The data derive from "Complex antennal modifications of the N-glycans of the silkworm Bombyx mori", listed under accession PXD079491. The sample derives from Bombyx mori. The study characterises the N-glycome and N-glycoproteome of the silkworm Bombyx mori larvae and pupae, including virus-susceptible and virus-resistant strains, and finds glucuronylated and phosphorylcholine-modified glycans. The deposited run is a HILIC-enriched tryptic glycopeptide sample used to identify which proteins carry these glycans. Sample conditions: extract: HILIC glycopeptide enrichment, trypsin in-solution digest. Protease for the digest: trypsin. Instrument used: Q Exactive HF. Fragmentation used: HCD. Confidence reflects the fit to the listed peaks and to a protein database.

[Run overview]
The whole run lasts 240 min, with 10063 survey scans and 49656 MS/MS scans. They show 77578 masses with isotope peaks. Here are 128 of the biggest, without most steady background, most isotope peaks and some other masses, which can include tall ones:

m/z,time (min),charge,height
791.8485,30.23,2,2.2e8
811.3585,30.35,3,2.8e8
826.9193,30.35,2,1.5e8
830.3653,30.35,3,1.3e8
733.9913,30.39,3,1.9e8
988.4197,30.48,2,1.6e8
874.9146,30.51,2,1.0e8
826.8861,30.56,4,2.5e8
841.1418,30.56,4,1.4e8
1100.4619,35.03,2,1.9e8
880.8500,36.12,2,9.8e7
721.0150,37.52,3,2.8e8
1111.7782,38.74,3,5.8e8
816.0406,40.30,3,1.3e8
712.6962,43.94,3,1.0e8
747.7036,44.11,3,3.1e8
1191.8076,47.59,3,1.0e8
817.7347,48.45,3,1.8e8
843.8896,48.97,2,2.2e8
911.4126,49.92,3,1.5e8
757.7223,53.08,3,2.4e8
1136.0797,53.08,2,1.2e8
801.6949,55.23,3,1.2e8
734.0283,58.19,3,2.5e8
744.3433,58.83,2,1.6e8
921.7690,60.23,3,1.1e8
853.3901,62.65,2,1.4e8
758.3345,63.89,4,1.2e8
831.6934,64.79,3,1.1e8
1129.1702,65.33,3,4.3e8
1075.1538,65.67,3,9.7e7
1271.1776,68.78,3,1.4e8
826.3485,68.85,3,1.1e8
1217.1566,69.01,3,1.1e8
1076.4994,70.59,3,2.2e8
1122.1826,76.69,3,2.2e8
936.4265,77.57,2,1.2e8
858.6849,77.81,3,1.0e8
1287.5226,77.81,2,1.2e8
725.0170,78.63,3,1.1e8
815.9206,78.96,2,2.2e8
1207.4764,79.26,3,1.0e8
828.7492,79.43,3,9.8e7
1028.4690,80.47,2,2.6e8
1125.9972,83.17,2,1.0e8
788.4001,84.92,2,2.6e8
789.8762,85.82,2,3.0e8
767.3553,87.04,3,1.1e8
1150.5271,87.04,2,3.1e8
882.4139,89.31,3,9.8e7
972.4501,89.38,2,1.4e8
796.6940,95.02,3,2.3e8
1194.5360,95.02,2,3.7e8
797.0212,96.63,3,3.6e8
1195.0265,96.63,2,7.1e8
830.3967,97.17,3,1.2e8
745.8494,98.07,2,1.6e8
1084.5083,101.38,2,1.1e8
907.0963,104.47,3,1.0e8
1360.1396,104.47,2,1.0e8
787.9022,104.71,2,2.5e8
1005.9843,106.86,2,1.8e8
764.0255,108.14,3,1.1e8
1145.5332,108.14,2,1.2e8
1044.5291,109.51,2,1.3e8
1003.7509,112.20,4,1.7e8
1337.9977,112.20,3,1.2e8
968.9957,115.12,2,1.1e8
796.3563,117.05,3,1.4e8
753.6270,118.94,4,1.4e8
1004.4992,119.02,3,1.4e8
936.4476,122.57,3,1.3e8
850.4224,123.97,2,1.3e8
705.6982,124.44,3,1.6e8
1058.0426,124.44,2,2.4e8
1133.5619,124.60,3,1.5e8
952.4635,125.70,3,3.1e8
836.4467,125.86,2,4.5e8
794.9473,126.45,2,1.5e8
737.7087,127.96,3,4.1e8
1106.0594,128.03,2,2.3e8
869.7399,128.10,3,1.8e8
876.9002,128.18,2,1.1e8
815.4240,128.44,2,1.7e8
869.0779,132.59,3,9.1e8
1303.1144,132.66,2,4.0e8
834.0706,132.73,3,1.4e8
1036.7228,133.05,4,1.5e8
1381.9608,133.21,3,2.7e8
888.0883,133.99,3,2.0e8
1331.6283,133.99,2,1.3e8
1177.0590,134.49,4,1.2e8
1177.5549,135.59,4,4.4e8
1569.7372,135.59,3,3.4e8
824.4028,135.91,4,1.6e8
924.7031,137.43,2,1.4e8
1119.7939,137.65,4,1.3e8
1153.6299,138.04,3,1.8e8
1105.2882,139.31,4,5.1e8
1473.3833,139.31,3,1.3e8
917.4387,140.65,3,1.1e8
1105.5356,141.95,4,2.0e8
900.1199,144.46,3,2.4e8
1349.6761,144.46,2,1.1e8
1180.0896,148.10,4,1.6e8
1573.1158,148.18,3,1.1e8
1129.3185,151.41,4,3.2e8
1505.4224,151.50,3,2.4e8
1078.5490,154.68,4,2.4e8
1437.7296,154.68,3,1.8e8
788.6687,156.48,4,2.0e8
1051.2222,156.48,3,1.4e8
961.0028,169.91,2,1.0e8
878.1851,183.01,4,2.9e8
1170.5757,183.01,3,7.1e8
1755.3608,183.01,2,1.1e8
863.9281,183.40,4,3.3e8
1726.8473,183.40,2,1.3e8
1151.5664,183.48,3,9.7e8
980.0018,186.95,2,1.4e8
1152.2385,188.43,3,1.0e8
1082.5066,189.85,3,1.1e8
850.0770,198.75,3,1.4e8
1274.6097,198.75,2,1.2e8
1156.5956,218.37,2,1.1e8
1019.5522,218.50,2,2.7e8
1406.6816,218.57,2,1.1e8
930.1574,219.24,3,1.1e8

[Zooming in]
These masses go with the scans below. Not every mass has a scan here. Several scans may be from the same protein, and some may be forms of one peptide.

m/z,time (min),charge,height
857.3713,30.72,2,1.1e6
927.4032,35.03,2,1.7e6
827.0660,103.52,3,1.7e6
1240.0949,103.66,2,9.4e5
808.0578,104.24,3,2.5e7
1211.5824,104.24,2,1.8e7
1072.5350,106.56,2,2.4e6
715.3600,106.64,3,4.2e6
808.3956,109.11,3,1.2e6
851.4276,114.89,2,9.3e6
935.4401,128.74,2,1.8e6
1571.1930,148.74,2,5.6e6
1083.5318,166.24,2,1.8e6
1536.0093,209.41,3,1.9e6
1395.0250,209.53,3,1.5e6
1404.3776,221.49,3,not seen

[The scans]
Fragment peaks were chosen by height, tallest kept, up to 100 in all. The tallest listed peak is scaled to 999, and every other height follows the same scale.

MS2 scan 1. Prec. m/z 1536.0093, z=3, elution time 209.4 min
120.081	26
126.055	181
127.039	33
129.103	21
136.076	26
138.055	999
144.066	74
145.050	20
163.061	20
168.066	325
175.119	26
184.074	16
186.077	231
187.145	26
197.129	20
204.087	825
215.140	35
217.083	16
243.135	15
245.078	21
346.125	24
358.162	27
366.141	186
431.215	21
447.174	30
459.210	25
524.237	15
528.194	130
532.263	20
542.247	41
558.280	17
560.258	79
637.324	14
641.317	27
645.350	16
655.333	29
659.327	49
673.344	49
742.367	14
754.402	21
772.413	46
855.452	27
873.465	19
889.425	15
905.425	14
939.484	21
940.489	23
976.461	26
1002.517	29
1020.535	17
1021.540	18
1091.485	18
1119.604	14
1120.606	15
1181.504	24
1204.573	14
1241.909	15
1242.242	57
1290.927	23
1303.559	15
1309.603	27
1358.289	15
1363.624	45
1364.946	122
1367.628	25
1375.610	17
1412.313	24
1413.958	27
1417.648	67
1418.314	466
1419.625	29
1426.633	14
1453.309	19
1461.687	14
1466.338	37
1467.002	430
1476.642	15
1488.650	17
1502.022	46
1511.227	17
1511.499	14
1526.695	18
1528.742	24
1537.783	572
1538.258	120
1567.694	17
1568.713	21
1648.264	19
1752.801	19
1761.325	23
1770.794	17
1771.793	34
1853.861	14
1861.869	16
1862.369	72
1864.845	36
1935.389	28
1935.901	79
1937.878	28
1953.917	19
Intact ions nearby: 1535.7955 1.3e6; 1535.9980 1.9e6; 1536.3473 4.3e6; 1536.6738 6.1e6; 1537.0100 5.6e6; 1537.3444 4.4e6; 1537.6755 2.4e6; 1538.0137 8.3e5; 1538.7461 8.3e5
Marked peaks: nothing assigned
Potential peptides: no confident match

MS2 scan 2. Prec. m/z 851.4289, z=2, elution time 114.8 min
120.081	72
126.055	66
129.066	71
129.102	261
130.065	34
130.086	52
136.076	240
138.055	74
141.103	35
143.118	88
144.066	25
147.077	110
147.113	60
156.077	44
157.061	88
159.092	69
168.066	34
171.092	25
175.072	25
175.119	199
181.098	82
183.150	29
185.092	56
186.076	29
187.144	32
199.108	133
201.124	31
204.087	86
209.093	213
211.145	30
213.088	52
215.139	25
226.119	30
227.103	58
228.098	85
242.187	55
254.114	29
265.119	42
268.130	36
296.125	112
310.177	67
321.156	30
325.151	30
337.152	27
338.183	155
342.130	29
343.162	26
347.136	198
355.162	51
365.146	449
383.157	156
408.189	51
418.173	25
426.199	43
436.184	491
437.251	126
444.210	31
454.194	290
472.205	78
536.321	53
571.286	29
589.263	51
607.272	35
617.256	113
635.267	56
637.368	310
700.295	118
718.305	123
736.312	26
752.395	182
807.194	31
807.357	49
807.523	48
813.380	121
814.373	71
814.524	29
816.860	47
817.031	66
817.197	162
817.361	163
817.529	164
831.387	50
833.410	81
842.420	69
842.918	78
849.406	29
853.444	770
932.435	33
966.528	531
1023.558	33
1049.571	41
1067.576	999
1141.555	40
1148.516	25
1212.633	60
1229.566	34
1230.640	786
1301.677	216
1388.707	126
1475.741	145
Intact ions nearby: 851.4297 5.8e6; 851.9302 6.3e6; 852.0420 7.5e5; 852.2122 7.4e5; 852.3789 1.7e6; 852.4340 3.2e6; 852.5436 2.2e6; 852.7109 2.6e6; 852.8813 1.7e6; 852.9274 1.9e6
Marked peaks: y1 = 175.119 | y2 = 338.183 | y3 = 437.251 | y4 = 536.321 | y5 = 637.368 | y6 = 752.395 | y7 = 853.444 | y8 = 966.528 | y9 = 1067.576 | y10 = 1230.640 | y11 = 1301.677 | y12 = 1388.707 | y13 = 1475.741 | b2 = 227.103 | b5 = 472.205 | b6 = 635.267 | b7 = 736.312 | b8 = 849.406 | y2-NH3 = 321.156 | y9-H2O = 1049.571 | y10-H2O = 1212.633 | b2-H2O = 209.093 | b3-H2O = 296.125 | b4-H2O = 383.157 | b5-H2O = 454.194 | b6-H2O = 617.256 | b7-H2O = 718.305 | b8-H2O = 831.387 | b9-H2O = 932.435 | b11-H2O = 1148.516 | a2 = 199.108 | a5 = 444.210 | a6 = 607.272 | parent-H2O²⁺ = 842.420 | int SS-CO = 147.077 | int SS-H2O = 157.061 | int SS = 175.072 | int PS = 185.092 | int TI-CO = 187.144 | int TV = 201.124 | int TI = 215.139 | int YT = 265.119 | int PSSA = 343.162 | Y immonium = 136.076 | parent-H2O²⁺ 13C = 842.918
Potential peptides:
1. EPSSAYTITDTVVYR (0.99)

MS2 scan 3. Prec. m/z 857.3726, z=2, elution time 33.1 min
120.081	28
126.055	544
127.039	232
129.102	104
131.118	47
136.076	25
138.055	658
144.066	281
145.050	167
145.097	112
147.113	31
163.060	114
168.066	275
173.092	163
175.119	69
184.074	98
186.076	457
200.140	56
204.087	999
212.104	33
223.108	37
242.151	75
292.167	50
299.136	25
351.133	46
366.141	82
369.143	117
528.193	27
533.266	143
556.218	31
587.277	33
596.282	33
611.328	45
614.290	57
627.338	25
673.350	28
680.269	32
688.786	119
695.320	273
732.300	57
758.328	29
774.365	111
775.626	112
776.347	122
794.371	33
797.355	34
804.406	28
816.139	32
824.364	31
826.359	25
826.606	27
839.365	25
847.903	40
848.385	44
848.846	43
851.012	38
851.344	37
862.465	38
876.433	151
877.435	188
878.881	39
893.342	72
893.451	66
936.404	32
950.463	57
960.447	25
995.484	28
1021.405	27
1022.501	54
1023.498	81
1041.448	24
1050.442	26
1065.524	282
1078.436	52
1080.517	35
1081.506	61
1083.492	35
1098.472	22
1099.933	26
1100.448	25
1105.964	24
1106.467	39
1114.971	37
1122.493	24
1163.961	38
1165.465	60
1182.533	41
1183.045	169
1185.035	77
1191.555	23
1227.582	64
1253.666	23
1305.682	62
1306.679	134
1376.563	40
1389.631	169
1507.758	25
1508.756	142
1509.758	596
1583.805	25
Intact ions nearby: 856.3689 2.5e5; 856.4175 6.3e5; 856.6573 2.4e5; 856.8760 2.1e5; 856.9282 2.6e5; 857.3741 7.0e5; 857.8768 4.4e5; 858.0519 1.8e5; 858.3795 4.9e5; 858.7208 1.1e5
Marked peaks: y1 = 175.119 | y9 = 1021.405 | y10 = 1078.436 | y11 = 1165.465 | y13 = 1376.563 | y13²⁺ = 688.786 | y14²⁺ = 732.300 | y13-NH3²⁺ = 680.269 | a2 = 223.108 | Y immonium = 136.076
Potential peptides:
1. SYSPNSGQGGSC[Carbamidomethyl]NENR (0.90)

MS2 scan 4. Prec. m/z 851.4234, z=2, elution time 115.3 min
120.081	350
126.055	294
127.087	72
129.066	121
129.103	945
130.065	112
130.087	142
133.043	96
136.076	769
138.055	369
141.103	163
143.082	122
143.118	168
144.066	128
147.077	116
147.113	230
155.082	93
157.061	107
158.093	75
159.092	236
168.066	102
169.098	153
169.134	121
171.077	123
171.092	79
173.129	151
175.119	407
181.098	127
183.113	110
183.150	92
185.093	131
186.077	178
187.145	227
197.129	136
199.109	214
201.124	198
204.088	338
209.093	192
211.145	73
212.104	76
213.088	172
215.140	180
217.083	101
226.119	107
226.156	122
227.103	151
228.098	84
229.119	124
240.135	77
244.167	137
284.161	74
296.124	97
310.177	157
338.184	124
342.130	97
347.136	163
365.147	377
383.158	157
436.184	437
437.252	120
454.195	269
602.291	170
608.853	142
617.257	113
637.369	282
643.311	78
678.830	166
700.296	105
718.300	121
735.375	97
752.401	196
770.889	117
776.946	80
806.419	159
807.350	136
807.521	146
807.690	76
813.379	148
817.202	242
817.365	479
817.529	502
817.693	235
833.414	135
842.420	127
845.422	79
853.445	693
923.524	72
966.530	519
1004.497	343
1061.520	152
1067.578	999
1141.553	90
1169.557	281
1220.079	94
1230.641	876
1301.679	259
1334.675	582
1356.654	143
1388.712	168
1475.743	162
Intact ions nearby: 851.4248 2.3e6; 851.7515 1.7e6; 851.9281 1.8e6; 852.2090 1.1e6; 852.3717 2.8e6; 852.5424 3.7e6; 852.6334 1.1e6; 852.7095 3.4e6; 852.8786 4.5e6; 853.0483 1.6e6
The same precursor as scan 2. Shared peaks include that scan's y6, y7, y8, y9, y10, y11, y12 and y13.
Marked peaks: y1 = 175.119 | y2 = 338.184 | y3 = 437.252 | y5 = 637.369 | y6 = 752.401 | y7 = 853.445 | y8 = 966.530 | y9 = 1067.578 | y10 = 1230.641 | y11 = 1301.679 | y12 = 1388.712 | y13 = 1475.743 | b2 = 227.103 | y1-NH3 = 158.093 | y6-NH3 = 735.375 | b2-H2O = 209.093 | b3-H2O = 296.124 | b4-H2O = 383.158 | b5-H2O = 454.195 | b6-H2O = 617.257 | a2 = 199.109 | parent-H2O²⁺ = 842.420 | Y immonium = 136.076
Potential peptides:
1. EPSSAYTITDTVVYR (0.99)

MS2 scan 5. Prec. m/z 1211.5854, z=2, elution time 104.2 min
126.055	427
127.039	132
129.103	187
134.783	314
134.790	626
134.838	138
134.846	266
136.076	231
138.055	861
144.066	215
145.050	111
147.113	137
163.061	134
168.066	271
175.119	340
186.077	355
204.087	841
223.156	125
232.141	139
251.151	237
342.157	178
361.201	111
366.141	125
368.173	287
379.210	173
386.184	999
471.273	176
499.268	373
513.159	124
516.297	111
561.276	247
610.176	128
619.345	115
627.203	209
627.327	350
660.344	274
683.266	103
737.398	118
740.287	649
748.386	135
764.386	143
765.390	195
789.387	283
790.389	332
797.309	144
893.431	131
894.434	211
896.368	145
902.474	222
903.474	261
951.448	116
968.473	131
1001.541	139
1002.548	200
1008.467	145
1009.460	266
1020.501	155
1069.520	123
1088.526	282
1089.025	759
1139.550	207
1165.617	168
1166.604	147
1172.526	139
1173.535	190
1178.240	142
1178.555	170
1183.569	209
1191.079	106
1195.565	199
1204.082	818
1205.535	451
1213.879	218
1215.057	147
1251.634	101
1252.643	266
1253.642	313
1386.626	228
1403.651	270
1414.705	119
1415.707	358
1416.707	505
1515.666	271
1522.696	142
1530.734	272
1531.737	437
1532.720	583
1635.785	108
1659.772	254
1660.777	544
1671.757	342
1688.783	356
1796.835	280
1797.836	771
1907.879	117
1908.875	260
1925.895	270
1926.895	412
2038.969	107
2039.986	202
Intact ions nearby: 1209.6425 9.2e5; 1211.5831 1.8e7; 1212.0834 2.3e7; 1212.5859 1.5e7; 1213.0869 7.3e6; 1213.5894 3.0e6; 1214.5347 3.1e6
Marked peaks: y1 = 175.119 | y2 = 232.141 | y5 = 561.276 | y6 = 660.344 | y7 = 789.387 | y8 = 902.474 | y9 = 1001.541 | y11 = 1251.634 | y12 = 1414.705 | b3 = 386.184 | b4 = 499.268 | b5 = 627.327 | b6 = 764.386 | b7 = 893.431 | b3-H2O = 368.173 | a4 = 471.273 | Y immonium = 136.076
Potential peptides:
1. FTHLQHEDYSYVIEVNNTGR (0.99)

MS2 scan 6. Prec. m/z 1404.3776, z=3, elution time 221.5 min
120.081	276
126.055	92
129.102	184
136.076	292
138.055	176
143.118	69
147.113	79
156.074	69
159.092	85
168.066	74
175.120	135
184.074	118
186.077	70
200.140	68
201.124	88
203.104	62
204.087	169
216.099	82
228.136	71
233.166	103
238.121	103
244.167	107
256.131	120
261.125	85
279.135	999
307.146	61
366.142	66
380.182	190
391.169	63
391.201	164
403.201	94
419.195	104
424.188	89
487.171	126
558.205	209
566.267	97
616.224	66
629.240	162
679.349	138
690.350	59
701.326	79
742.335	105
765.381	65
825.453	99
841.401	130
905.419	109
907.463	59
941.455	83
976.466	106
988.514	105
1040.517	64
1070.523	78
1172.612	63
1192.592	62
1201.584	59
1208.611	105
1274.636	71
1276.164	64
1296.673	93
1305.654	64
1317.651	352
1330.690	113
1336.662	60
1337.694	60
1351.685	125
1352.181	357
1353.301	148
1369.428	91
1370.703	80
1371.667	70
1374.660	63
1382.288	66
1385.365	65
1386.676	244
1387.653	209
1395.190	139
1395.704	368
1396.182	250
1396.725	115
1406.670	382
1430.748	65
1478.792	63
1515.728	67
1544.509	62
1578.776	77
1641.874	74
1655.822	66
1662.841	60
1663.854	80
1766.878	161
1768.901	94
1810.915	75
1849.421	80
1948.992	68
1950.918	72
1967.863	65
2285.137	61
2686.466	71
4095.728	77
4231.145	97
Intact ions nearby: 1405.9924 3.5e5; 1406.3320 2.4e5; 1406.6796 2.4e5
Marked peaks: y1 = 147.113 | y2 = 244.167 | y7 = 907.463 | y8 = 1070.523 | y10 = 1330.690 | y13 = 1663.854 | y14 = 1810.915 | y29²⁺ = 1766.878 | y33³⁺ = 1317.651 | b6 = 679.349 | b10 = 1201.584 | y1-H2O = 129.102 | y22-NH3²⁺ = 1336.662 | a2 = 233.166 | F immonium = 120.081 | Y immonium = 136.076
Potential peptides:
1. FIPSAYPYYVSSFSMMIGVFLFSFVFLYYKEDQPK (0.90)

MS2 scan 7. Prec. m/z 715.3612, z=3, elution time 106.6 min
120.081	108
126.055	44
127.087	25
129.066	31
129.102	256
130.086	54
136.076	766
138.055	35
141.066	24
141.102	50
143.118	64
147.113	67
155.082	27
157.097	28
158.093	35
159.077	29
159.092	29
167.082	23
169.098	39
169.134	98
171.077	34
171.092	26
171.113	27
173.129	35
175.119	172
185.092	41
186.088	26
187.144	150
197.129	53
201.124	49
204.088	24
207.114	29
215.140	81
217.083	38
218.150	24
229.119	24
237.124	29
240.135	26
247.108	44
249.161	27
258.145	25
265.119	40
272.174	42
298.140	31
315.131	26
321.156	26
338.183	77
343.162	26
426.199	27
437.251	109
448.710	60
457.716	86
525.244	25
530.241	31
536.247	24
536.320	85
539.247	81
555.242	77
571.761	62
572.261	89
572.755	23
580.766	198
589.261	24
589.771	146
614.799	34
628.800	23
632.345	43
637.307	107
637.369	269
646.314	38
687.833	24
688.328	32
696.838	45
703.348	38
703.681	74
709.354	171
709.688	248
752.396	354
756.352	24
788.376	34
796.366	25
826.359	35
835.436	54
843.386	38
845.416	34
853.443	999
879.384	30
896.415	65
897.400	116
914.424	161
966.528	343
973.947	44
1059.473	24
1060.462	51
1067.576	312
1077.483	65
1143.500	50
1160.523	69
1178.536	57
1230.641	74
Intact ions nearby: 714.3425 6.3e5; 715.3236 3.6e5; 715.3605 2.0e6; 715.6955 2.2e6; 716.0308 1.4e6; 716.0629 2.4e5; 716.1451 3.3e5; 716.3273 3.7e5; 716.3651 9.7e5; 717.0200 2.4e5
Relative to scan 2, the neutral mass is about 442.22 Da heavier. Shared peaks include that scan's y3, y4, y5, y6, y7, y8, y9 and y10. Moved by the same mass: scan 2's b5 to 914.424 (b9 here), b6 to 1077.483 (b10 here), b7 to 1178.536 (b11 here).
Marked peaks: y1 = 175.119 | y2 = 338.183 | y3 = 437.251 | y4 = 536.320 | y5 = 637.369 | y6 = 752.396 | y7 = 853.443 | y8 = 966.528 | y9 = 1067.576 | y10 = 1230.641 | b2 = 186.088 | b3 = 315.131 | b7 = 756.352 | b8 = 843.386 | b9 = 914.424 | b9²⁺ = 457.716 | b10 = 1077.483 | b10²⁺ = 539.247 | b11 = 1178.536 | b11²⁺ = 589.771 | b12²⁺ = 646.314 | b13²⁺ = 696.838 | y2-NH3 = 321.156 | y7-H2O = 835.436 | b4-NH3 = 426.199 | b5-NH3 = 555.242 | b8-NH3 = 826.359 | b9-H2O = 896.415 | b9-NH3 = 897.400 | b9-H2O²⁺ = 448.710 | b10-H2O = 1059.473 | b10-NH3 = 1060.462 | b10-H2O²⁺ = 530.241 | b11-H2O = 1160.523 | b11-H2O²⁺ = 580.766 | b12-H2O²⁺ = 637.307 | b13-H2O²⁺ = 687.833 | b13-NH3²⁺ = 688.328 | b15-NH3²⁺ = 796.366 | a2 = 158.093 | parent-H2O³⁺ = 709.354 | parent-NH3³⁺ = 709.688 | int SA-H2O = 141.066 | int PS-CO = 157.097 | int SA = 159.077 | int PS-H2O = 167.082 | int TV-CO = 173.129 | int PS = 185.092 | int TI-CO = 187.144 | int TI-H2O = 197.129 | int TV = 201.124 | int TI = 215.140 | int TD = 217.083 | int YT-CO = 237.124 | int EK-H2O = 240.135 | int YT-H2O = 247.108 | int EK = 258.145 | int YT = 265.119 | int PSSA = 343.162 | Y immonium = 136.076
Potential peptides:
1. QGEKEPSSAYTITDTVVYR (0.99)

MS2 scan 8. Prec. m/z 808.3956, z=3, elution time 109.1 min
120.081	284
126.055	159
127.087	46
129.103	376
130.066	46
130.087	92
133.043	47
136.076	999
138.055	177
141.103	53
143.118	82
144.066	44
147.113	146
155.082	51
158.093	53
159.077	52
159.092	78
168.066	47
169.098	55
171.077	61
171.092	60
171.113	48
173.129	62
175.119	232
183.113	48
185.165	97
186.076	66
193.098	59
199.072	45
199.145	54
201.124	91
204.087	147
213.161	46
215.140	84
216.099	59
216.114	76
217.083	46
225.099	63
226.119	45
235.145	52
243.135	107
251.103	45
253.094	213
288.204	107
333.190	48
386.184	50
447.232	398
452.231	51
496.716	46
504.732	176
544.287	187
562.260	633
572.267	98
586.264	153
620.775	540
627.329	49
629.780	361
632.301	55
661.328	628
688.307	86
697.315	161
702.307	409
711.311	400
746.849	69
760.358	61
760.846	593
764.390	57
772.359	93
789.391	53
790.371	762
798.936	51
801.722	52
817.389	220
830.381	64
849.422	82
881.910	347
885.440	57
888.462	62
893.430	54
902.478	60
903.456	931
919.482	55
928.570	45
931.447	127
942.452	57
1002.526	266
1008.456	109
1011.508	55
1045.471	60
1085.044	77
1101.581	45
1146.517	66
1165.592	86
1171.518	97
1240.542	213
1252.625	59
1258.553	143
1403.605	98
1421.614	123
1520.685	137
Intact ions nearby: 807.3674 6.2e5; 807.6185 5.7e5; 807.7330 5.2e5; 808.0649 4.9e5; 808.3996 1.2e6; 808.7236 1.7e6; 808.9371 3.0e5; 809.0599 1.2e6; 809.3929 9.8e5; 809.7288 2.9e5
Compared with scan 5, this peptide measures about 1.01 Da heavier. The peaks in common include that scan's b3, b5, b6, b7 and y1. Moved by the same mass: that scan's y9 to 1002.526, y11 to 1252.625.
Marked peaks: y1 = 175.119 | y3 = 333.190 | y4 = 447.232 | y5 = 562.260 | y6 = 661.328 | y7 = 790.371 | y8 = 903.456 | y8²⁺ = 452.231 | y9 = 1002.526 | y10 = 1165.592 | y11 = 1252.625 | y14²⁺ = 830.381 | b3 = 386.184 | b5 = 627.329 | b6 = 764.390 | b7 = 893.430 | b8 = 1008.456 | b8²⁺ = 504.732 | b9 = 1171.518 | b9²⁺ = 586.264 | b10 = 1258.553 | b10²⁺ = 629.780 | b11 = 1421.614 | b11²⁺ = 711.311 | b12 = 1520.685 | b12²⁺ = 760.846 | b13²⁺ = 817.389 | b14²⁺ = 881.910 | b15²⁺ = 931.447 | y1-NH3 = 158.093 | y7-H2O = 772.359 | y8-H2O = 885.440 | b10-H2O = 1240.542 | b10-H2O²⁺ = 620.775 | b11-H2O = 1403.605 | b11-H2O²⁺ = 702.307 | int TG = 159.077 | int VI-CO = 185.165 | int VI = 213.161 | int IE-CO = 215.140 | int NT = 216.099 | int IE = 243.135 | int YS = 251.103 | F immonium = 120.081 | Y immonium = 136.076
Potential peptides:
1. FTHLQHEDYSYVIEVN[Deamidated]NTGR (0.95)

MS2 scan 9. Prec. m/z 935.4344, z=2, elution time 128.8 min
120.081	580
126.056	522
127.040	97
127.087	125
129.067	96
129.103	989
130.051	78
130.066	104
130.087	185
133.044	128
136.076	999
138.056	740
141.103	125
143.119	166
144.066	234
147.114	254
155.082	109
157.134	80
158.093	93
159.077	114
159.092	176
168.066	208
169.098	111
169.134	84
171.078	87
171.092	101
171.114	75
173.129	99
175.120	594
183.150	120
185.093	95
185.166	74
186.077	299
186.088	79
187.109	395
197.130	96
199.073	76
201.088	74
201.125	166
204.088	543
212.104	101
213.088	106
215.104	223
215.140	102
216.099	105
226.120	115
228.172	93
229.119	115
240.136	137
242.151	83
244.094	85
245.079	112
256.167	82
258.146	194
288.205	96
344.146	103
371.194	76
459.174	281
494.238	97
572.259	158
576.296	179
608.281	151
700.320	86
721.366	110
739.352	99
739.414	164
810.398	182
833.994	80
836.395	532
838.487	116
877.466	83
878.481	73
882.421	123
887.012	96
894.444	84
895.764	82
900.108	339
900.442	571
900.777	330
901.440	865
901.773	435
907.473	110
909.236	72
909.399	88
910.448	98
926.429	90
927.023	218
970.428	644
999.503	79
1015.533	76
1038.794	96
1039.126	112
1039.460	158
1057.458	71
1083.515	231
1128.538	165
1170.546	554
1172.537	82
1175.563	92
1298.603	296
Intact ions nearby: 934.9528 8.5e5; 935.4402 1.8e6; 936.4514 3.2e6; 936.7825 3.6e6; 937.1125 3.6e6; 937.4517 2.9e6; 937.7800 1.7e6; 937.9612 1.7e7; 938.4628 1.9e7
Marked peaks: y1 = 175.120 | y2 = 288.205 | y4 = 576.296 | y6 = 810.398 | y7 = 970.428 | y8 = 1083.515 | y9 = 1170.546 | y10 = 1298.603 | b2 = 215.104 | b3 = 344.146 | b4 = 459.174 | b5 = 572.259 | b6 = 700.320 | b8 = 900.442 | y1-NH3 = 158.093 | b8-H2O = 882.421 | a2 = 187.109 | parent-H2O²⁺ = 926.429 | C(cam) immonium = 133.044 | Y immonium = 136.076
Potential peptides:
1. DVEDLQSIC[Carbamidomethyl]AYC[Carbamidomethyl]QLR (0.99)

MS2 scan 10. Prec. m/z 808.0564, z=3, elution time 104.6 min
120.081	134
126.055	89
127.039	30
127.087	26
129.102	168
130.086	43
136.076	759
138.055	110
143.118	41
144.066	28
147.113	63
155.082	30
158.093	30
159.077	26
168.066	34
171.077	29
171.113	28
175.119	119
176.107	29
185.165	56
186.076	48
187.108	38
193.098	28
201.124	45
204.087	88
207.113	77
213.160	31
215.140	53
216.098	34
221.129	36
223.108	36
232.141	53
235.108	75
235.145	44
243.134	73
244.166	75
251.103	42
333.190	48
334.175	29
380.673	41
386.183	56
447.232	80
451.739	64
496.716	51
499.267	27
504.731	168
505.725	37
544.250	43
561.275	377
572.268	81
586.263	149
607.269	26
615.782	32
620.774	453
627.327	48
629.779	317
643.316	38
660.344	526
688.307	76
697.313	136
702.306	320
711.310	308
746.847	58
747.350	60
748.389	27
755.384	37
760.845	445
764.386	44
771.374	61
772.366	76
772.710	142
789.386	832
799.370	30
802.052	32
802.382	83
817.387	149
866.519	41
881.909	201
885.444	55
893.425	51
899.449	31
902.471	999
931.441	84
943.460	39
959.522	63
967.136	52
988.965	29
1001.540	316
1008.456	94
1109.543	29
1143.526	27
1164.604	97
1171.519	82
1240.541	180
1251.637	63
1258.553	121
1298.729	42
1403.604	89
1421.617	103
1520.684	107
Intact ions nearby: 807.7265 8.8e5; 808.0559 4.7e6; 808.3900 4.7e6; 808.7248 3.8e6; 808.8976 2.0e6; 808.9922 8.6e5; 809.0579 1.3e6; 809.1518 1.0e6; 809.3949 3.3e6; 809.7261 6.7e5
The same neutral mass as scan 5, at another charge and at about the same time. The peaks in common include that scan's y1, y2, y5, y6, y7, y8, y9 and y11.
Marked peaks: y1 = 175.119 | y2 = 232.141 | y3 = 333.190 | y4 = 447.232 | y5 = 561.275 | y6 = 660.344 | y7 = 789.386 | y8 = 902.471 | y8²⁺ = 451.739 | y9 = 1001.540 | y10 = 1164.604 | y11 = 1251.637 | b3 = 386.183 | b4 = 499.267 | b5 = 627.327 | b6 = 764.386 | b7 = 893.425 | b8 = 1008.456 | b8²⁺ = 504.731 | b9 = 1171.519 | b9²⁺ = 586.263 | b10 = 1258.553 | b10²⁺ = 629.779 | b11 = 1421.617 | b11²⁺ = 711.310 | b12 = 1520.684 | b12²⁺ = 760.845 | b13²⁺ = 817.387 | b14²⁺ = 881.909 | b15²⁺ = 931.441 | y1-NH3 = 158.093 | y5-NH3 = 544.250 | y6-NH3 = 643.316 | y7-H2O = 771.374 | y7-NH3 = 772.366 | y8-NH3 = 885.444 | b10-H2O = 1240.541 | b10-H2O²⁺ = 620.774 | b11-H2O = 1403.604 | b11-H2O²⁺ = 702.306 | a2 = 221.129 | a9 = 1143.526 | parent-H2O³⁺ = 802.052 | parent-NH3³⁺ = 802.382 | int TG = 159.077 | int VI-CO = 185.165 | int VI = 213.160 | int IE-CO = 215.140 | int NT = 216.098 | int YS-CO = 223.108 | int IE = 243.134 | int YS = 251.103 | F immonium = 120.081 | Y immonium = 136.076
Potential peptides:
1. FTHLQHEDYSYVIEVNNTGR (0.99)

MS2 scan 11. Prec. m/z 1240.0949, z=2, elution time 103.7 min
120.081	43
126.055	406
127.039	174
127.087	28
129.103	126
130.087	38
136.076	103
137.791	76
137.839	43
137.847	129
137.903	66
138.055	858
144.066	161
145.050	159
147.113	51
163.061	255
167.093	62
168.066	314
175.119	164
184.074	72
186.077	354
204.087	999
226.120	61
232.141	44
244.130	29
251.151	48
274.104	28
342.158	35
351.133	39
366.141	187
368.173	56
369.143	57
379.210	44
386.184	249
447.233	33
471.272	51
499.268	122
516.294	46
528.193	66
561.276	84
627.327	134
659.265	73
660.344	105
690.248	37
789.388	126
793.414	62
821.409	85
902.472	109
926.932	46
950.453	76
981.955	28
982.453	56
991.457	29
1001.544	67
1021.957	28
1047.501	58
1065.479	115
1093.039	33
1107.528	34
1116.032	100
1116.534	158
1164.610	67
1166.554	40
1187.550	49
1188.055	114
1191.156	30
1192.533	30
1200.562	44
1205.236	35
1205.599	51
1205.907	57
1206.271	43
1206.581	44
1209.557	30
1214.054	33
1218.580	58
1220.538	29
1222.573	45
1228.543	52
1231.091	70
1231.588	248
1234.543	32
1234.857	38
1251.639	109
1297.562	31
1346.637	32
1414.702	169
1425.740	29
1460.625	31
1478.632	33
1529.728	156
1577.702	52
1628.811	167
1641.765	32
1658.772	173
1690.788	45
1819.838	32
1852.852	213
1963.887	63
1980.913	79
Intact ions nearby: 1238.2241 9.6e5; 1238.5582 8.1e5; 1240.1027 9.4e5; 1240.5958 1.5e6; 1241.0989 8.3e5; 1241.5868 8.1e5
Compared with scan 5, this peptide measures about 57.02 Da heavier. The peaks in common include scan 5's y2, y5, y6, y7, y8, y9, y11 and y12. Moved by the same mass: that scan's b6 to 821.409, b7 to 950.453.
Marked peaks: y1 = 175.119 | y2 = 232.141 | y4 = 447.233 | y5 = 561.276 | y6 = 660.344 | y7 = 789.388 | y8 = 902.472 | y9 = 1001.544 | y10 = 1164.610 | y11 = 1251.639 | y12 = 1414.702 | y13 = 1529.728 | y14 = 1658.772 | y15 = 1852.852 | y15²⁺ = 926.932 | y16 = 1980.913 | y17²⁺ = 1047.501 | y18²⁺ = 1116.032 | y19²⁺ = 1166.554 | b3 = 386.184 | b4 = 499.268 | b5 = 627.327 | b6 = 821.409 | b7 = 950.453 | b8 = 1065.479 | b9 = 1228.543 | b11 = 1478.632 | b12 = 1577.702 | b13 = 1690.788 | b14 = 1819.838 | y16-NH3 = 1963.887 | y16-H2O²⁺ = 981.955 | y16-NH3²⁺ = 982.453 | y18-NH3²⁺ = 1107.528 | b3-H2O = 368.173 | b10-H2O = 1297.562 | b11-H2O = 1460.625 | a4 = 471.272 | a6 = 793.414 | parent-H2O²⁺ = 1231.091 | parent-NH3²⁺ = 1231.588 | int HLQ = 379.210 | F immonium = 120.081 | Y immonium = 136.076 | y18²⁺ 13C = 1116.534
Potential peptides:
1. FTHLQH[Carbamidomethyl]EDYSYVIEVNNTGR (0.90)

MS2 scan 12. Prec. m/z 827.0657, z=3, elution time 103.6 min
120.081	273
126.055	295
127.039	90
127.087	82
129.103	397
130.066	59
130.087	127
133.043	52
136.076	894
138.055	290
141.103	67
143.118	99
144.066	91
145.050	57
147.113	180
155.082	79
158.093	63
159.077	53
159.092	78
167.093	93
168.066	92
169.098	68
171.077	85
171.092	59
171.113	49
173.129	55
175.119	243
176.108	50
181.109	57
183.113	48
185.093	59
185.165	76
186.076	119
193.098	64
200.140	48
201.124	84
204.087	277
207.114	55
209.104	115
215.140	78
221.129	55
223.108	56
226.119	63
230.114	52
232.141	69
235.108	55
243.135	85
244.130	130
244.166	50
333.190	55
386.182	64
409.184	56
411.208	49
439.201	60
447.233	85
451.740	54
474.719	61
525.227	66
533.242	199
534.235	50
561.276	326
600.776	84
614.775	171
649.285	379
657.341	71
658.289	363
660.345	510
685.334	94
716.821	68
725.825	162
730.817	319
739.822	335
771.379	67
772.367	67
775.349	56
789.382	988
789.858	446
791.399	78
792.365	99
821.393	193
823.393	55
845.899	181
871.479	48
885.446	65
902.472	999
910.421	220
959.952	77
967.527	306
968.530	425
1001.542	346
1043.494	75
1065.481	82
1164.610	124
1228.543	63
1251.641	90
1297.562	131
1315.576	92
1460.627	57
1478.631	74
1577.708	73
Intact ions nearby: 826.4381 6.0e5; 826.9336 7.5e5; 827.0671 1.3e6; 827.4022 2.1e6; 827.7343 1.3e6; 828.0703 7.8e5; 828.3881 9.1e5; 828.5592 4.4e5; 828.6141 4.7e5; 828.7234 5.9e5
The same neutral mass as scan 11, in a different charge state and at about the same time. Shared peaks include scan 11's y4, y5, y6, y7, y8, y9, y10 and y11.
Marked peaks: y1 = 175.119 | y2 = 232.141 | y3 = 333.190 | y4 = 447.233 | y5 = 561.276 | y6 = 660.345 | y7 = 789.382 | y8 = 902.472 | y8²⁺ = 451.740 | y9 = 1001.542 | y10 = 1164.610 | y11 = 1251.641 | b3 = 386.182 | b6²⁺ = 411.208 | b8 = 1065.481 | b8²⁺ = 533.242 | b9 = 1228.543 | b9²⁺ = 614.775 | b10 = 1315.576 | b10²⁺ = 658.289 | b11 = 1478.631 | b11²⁺ = 739.822 | b12 = 1577.708 | b13²⁺ = 845.899 | b14²⁺ = 910.421 | b15²⁺ = 959.952 | y1-NH3 = 158.093 | y7-H2O = 771.379 | y7-NH3 = 772.367 | y8-NH3 = 885.446 | b10-H2O = 1297.562 | b10-H2O²⁺ = 649.285 | b11-H2O = 1460.627 | b11-H2O²⁺ = 730.817 | a2 = 221.129 | int TG = 159.077 | int IE-CO = 215.140 | int IE = 243.135 | F immonium = 120.081 | Y immonium = 136.076
Potential peptides:
1. FTHLQH[Carbamidomethyl]EDYSYVIEVNNTGR (0.65)
2. something else (0.35)

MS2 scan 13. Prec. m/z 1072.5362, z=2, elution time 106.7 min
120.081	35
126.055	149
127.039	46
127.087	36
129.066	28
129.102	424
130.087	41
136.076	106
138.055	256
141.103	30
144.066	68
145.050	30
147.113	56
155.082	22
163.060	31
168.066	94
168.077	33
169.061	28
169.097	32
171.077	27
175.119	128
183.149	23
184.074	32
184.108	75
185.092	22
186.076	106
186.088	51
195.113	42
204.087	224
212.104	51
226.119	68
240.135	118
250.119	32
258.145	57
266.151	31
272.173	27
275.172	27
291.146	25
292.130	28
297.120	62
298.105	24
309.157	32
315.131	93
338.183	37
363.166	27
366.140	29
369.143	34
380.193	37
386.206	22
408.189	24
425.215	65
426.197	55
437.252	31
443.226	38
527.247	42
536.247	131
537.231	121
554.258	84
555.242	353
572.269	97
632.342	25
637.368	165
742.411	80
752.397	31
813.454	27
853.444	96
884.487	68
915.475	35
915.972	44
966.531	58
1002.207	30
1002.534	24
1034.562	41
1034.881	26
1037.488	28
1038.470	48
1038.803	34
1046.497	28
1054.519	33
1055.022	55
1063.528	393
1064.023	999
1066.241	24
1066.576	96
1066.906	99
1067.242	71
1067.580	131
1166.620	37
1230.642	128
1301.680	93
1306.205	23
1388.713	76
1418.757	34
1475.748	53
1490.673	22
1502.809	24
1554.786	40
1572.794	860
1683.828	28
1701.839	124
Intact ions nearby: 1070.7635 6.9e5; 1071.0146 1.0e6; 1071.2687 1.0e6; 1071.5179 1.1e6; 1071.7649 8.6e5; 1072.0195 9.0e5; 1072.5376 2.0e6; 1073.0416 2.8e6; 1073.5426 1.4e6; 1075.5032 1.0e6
The same neutral mass as scan 7, in a different charge state and at about the same time. Shared peaks include that scan's y2, y3, y5, y6, y7, y8, y9 and y10.
Marked peaks: y1 = 175.119 | y2 = 338.183 | y3 = 437.252 | y5 = 637.368 | y6 = 752.397 | y7 = 853.444 | y8 = 966.531 | y9 = 1067.580 | y10 = 1230.642 | y11 = 1301.680 | y12 = 1388.713 | y13 = 1475.748 | y14 = 1572.794 | y15 = 1701.839 | y16²⁺ = 915.475 | b2 = 186.088 | b3 = 315.131 | b4 = 443.226 | b5 = 572.269 | y14-H2O = 1554.786 | y15-H2O = 1683.828 | b2-H2O = 168.077 | b2-NH3 = 169.061 | b3-H2O = 297.120 | b3-NH3 = 298.105 | b4-H2O = 425.215 | b4-NH3 = 426.197 | b5-H2O = 554.258 | b5-NH3 = 555.242 | b14-NH3 = 1490.673 | parent-H2O²⁺ = 1063.528 | parent-NH3²⁺ = 1064.023 | int PS = 185.092 | int EK-H2O = 240.135 | int EK = 258.145 | Y immonium = 136.076 | y16²⁺ 13C = 915.972
Potential peptides:
1. QGEKEPSSAYTITDTVVYR (0.99)

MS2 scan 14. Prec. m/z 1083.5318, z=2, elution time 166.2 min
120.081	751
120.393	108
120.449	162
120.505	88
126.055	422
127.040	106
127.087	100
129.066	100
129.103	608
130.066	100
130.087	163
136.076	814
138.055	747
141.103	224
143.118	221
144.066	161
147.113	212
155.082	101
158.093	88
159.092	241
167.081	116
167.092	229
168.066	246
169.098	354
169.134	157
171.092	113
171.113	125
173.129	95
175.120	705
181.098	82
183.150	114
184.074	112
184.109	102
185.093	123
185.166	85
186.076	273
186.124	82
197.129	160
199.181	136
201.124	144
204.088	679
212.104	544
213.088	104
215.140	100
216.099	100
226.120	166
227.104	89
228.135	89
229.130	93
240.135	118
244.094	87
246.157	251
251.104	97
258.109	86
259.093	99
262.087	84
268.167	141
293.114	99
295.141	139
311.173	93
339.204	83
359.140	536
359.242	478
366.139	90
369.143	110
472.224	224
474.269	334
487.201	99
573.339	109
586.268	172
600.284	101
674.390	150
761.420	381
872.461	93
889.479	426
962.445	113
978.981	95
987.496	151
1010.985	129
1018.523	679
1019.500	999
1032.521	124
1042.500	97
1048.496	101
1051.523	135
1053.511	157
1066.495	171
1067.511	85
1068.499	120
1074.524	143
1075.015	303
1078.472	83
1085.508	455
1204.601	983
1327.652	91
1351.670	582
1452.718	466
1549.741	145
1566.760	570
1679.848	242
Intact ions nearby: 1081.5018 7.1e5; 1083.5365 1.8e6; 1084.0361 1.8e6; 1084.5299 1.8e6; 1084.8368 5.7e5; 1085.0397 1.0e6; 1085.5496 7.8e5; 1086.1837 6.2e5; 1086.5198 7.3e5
Marked peaks: y1 = 175.120 | y2 = 246.157 | y3 = 359.242 | y4 = 474.269 | y5 = 573.339 | y6 = 674.390 | y7 = 761.420 | y8 = 889.479 | y9 = 1018.523 | y10 = 1204.601 | y11 = 1351.670 | y12 = 1452.718 | y13 = 1566.760 | y14 = 1679.848 | y17²⁺ = 1019.500 | b2 = 129.066 | b3 = 226.120 | b5 = 487.201 | b6 = 600.284 | b9 = 962.445 | y1-NH3 = 158.093 | y2-NH3 = 229.130 | y13-NH3 = 1549.741 | y17-CH4SO²⁺ = 987.496 | y17-NH3²⁺ = 1010.985 | parent-CH4SO²⁺ = 1051.523 | parent-H2O²⁺ = 1074.524 | parent-NH3²⁺ = 1075.015 | int AP-CO = 141.103 | int AP = 169.098 | int TV-CO = 173.129 | int PN-CO = 184.109 | int TV = 201.124 | int PN = 212.104 | int NT = 216.099 | int LN = 228.135 | int EQ = 258.109 | int NM[Oxidation] = 262.087 | int PNM[Oxidation] = 359.140 | int PNM[Oxidation]L = 472.224 | int PNM[Oxidation]LN = 586.268 | F immonium = 120.081 | W immonium = 159.092
Potential peptides:
1. GAPNM[Oxidation]LNTFWEQSTVDLAR (0.99)

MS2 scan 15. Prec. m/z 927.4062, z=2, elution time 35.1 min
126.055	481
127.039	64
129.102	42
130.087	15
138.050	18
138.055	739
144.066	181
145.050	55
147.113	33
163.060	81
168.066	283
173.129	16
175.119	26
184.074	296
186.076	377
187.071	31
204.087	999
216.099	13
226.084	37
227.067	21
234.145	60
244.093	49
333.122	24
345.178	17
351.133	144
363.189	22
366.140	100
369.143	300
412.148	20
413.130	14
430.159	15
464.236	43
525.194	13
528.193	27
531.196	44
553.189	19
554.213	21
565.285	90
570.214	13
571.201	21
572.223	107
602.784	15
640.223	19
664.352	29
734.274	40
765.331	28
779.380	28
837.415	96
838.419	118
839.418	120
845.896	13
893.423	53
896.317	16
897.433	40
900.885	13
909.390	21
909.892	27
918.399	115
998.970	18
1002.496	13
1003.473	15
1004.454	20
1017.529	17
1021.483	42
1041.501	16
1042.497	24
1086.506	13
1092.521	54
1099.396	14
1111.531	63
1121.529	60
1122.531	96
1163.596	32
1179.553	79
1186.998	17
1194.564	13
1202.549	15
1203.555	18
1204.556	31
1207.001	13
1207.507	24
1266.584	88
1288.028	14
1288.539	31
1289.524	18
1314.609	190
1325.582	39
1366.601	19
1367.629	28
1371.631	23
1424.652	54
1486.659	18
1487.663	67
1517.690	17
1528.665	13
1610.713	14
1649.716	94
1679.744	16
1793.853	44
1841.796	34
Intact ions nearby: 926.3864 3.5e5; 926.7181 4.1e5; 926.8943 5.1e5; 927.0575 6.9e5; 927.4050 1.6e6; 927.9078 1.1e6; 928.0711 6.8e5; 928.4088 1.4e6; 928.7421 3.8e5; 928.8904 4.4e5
Marked peaks: y1 = 147.113 | y2 = 234.145 | y3 = 363.189 | y4 = 464.236 | y5 = 565.285 | y6 = 664.352 | y7 = 779.380 | y8 = 893.423 | y9 = 1021.483 | y10 = 1092.521 | y11 = 1179.553 | y12 = 1266.584 | y13 = 1367.629 | y14 = 1424.652 | y16 = 1610.713 | b2 = 244.093 | b4 = 430.159 | b13 = 1289.524 | y1-H2O = 129.102 | y1-NH3 = 130.087 | y3-H2O = 345.178 | y9-H2O = 1003.473 | y9-NH3 = 1004.454 | b2-H2O = 226.084 | b2-NH3 = 227.067 | b4-H2O = 412.148 | b4-NH3 = 413.130 | b6-H2O = 570.214 | b6-NH3 = 571.201 | a2 = 216.099 | parent-H2O²⁺ = 918.399
Potential peptides:
1. QDGEGTSSAQNDVTTESK (0.99)

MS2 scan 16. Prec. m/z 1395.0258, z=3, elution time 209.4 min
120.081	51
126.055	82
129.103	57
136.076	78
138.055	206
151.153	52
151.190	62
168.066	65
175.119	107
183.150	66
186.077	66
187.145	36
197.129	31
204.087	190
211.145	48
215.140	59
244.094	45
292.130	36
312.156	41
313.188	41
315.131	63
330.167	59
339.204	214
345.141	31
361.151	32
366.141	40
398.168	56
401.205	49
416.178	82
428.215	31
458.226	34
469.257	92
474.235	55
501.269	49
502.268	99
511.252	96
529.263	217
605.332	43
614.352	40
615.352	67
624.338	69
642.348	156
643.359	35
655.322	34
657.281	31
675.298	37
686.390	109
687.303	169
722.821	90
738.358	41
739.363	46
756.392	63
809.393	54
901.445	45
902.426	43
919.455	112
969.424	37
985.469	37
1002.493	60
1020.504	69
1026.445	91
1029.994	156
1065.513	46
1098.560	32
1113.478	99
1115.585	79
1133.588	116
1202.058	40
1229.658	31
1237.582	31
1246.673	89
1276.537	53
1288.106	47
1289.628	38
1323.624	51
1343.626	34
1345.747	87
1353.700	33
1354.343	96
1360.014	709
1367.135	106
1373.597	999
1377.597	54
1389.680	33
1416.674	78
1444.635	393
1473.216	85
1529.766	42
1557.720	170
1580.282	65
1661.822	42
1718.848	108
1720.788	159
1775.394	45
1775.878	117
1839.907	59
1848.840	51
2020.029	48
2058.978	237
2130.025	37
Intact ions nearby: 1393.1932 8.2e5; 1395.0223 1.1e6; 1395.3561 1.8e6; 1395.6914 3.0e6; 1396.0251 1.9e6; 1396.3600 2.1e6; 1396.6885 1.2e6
Marked peaks: y1 = 175.119 | b4 = 474.235 | b8 = 901.445 | b9 = 1002.493 | b20²⁺ = 1202.058 | b30²⁺ = 1775.878 | b9-NH3 = 985.469 | b24-H2O²⁺ = 1416.674 | F immonium = 120.081 | Y immonium = 136.076
Potential peptides:
1. MITQGQELTVDYDERTLYDMGFKDNQLVFVSVGVGGR selected as M+2 (0.40)
2. MITQGQELTVDYDERTLYDMGFKDN[Deamidated]QLVFVSVGVGGR selected as M+1 (0.05)
3. something else (0.55)
Either deamidation, or the instrument picked a heavier isotope.

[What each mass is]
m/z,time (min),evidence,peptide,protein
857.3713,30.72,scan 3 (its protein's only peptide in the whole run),SYSPNSGQGGSC[Carbamidomethyl]NENR,Rieske domain-containing protein (A0A8R2AIR2) (rests on one peptide)
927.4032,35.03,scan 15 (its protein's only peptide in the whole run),QDGEGTSSAQNDVTTESK,ubiquitinyl hydrolase 1 (A0A8R2R9P1) (rests on one peptide)
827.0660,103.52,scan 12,FTHLQH[Carbamidomethyl]EDYSYVIEVNNTGR (uncertain),"tyrosinase (A0A8R2R5Q3), if the peptide is right"
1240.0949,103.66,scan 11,FTHLQH[Carbamidomethyl]EDYSYVIEVNNTGR,tyrosinase (A0A8R2R5Q3)
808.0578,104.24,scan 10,FTHLQHEDYSYVIEVNNTGR,tyrosinase (A0A8R2R5Q3)
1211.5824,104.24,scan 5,FTHLQHEDYSYVIEVNNTGR,tyrosinase (A0A8R2R5Q3)
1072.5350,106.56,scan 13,QGEKEPSSAYTITDTVVYR,Dolichyl-diphosphooligosaccharide--protein glycosyltransferase 48 kDa subunit (A0FDQ5)
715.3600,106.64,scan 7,QGEKEPSSAYTITDTVVYR,Dolichyl-diphosphooligosaccharide--protein glycosyltransferase 48 kDa subunit (A0FDQ5)
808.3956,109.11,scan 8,FTHLQHEDYSYVIEVN[Deamidated]NTGR,tyrosinase (A0A8R2R5Q3)
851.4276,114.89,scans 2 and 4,EPSSAYTITDTVVYR,Dolichyl-diphosphooligosaccharide--protein glycosyltransferase 48 kDa subunit (A0FDQ5)
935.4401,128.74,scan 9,DVEDLQSIC[Carbamidomethyl]AYC[Carbamidomethyl]QLR,tyrosinase (A0A8R2R5Q3)
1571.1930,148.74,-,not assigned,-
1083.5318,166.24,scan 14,GAPNM[Oxidation]LNTFWEQSTVDLAR,tyrosinase (A0A8R2R5Q3)
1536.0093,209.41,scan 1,not assigned,-
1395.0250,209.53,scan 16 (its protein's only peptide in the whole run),MITQGQELTVDYDERTLYDMGFKDNQLVFVSVGVGGR selected as M+2 (only a guess),"ubiquitinyl hydrolase 1 (A0A8R2R9P1), if the peptide is right (rests on one peptide)"
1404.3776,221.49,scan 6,FIPSAYPYYVSSFSMMIGVFLFSFVFLYYKEDQPK,Dolichyl-diphosphooligosaccharide--protein glycosyltransferase 48 kDa subunit (A0FDQ5)

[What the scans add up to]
- Scans 2, 4, 6, 7 and 13: 3 peptides of Dolichyl-diphosphooligosaccharide--protein glycosyltransferase 48 kDa subunit (778504, A0FDQ5). These scans cover residues 292-310 and 398-432 of its 436 residues.
- Scans 5, 8, 9, 10, 11 and 14: 3 peptides of tyrosinase (A0A8R2R5Q3). These scans cover residues 105-119, 444-462 and 476-495 of its 685 residues. Scan 12 may belong here too.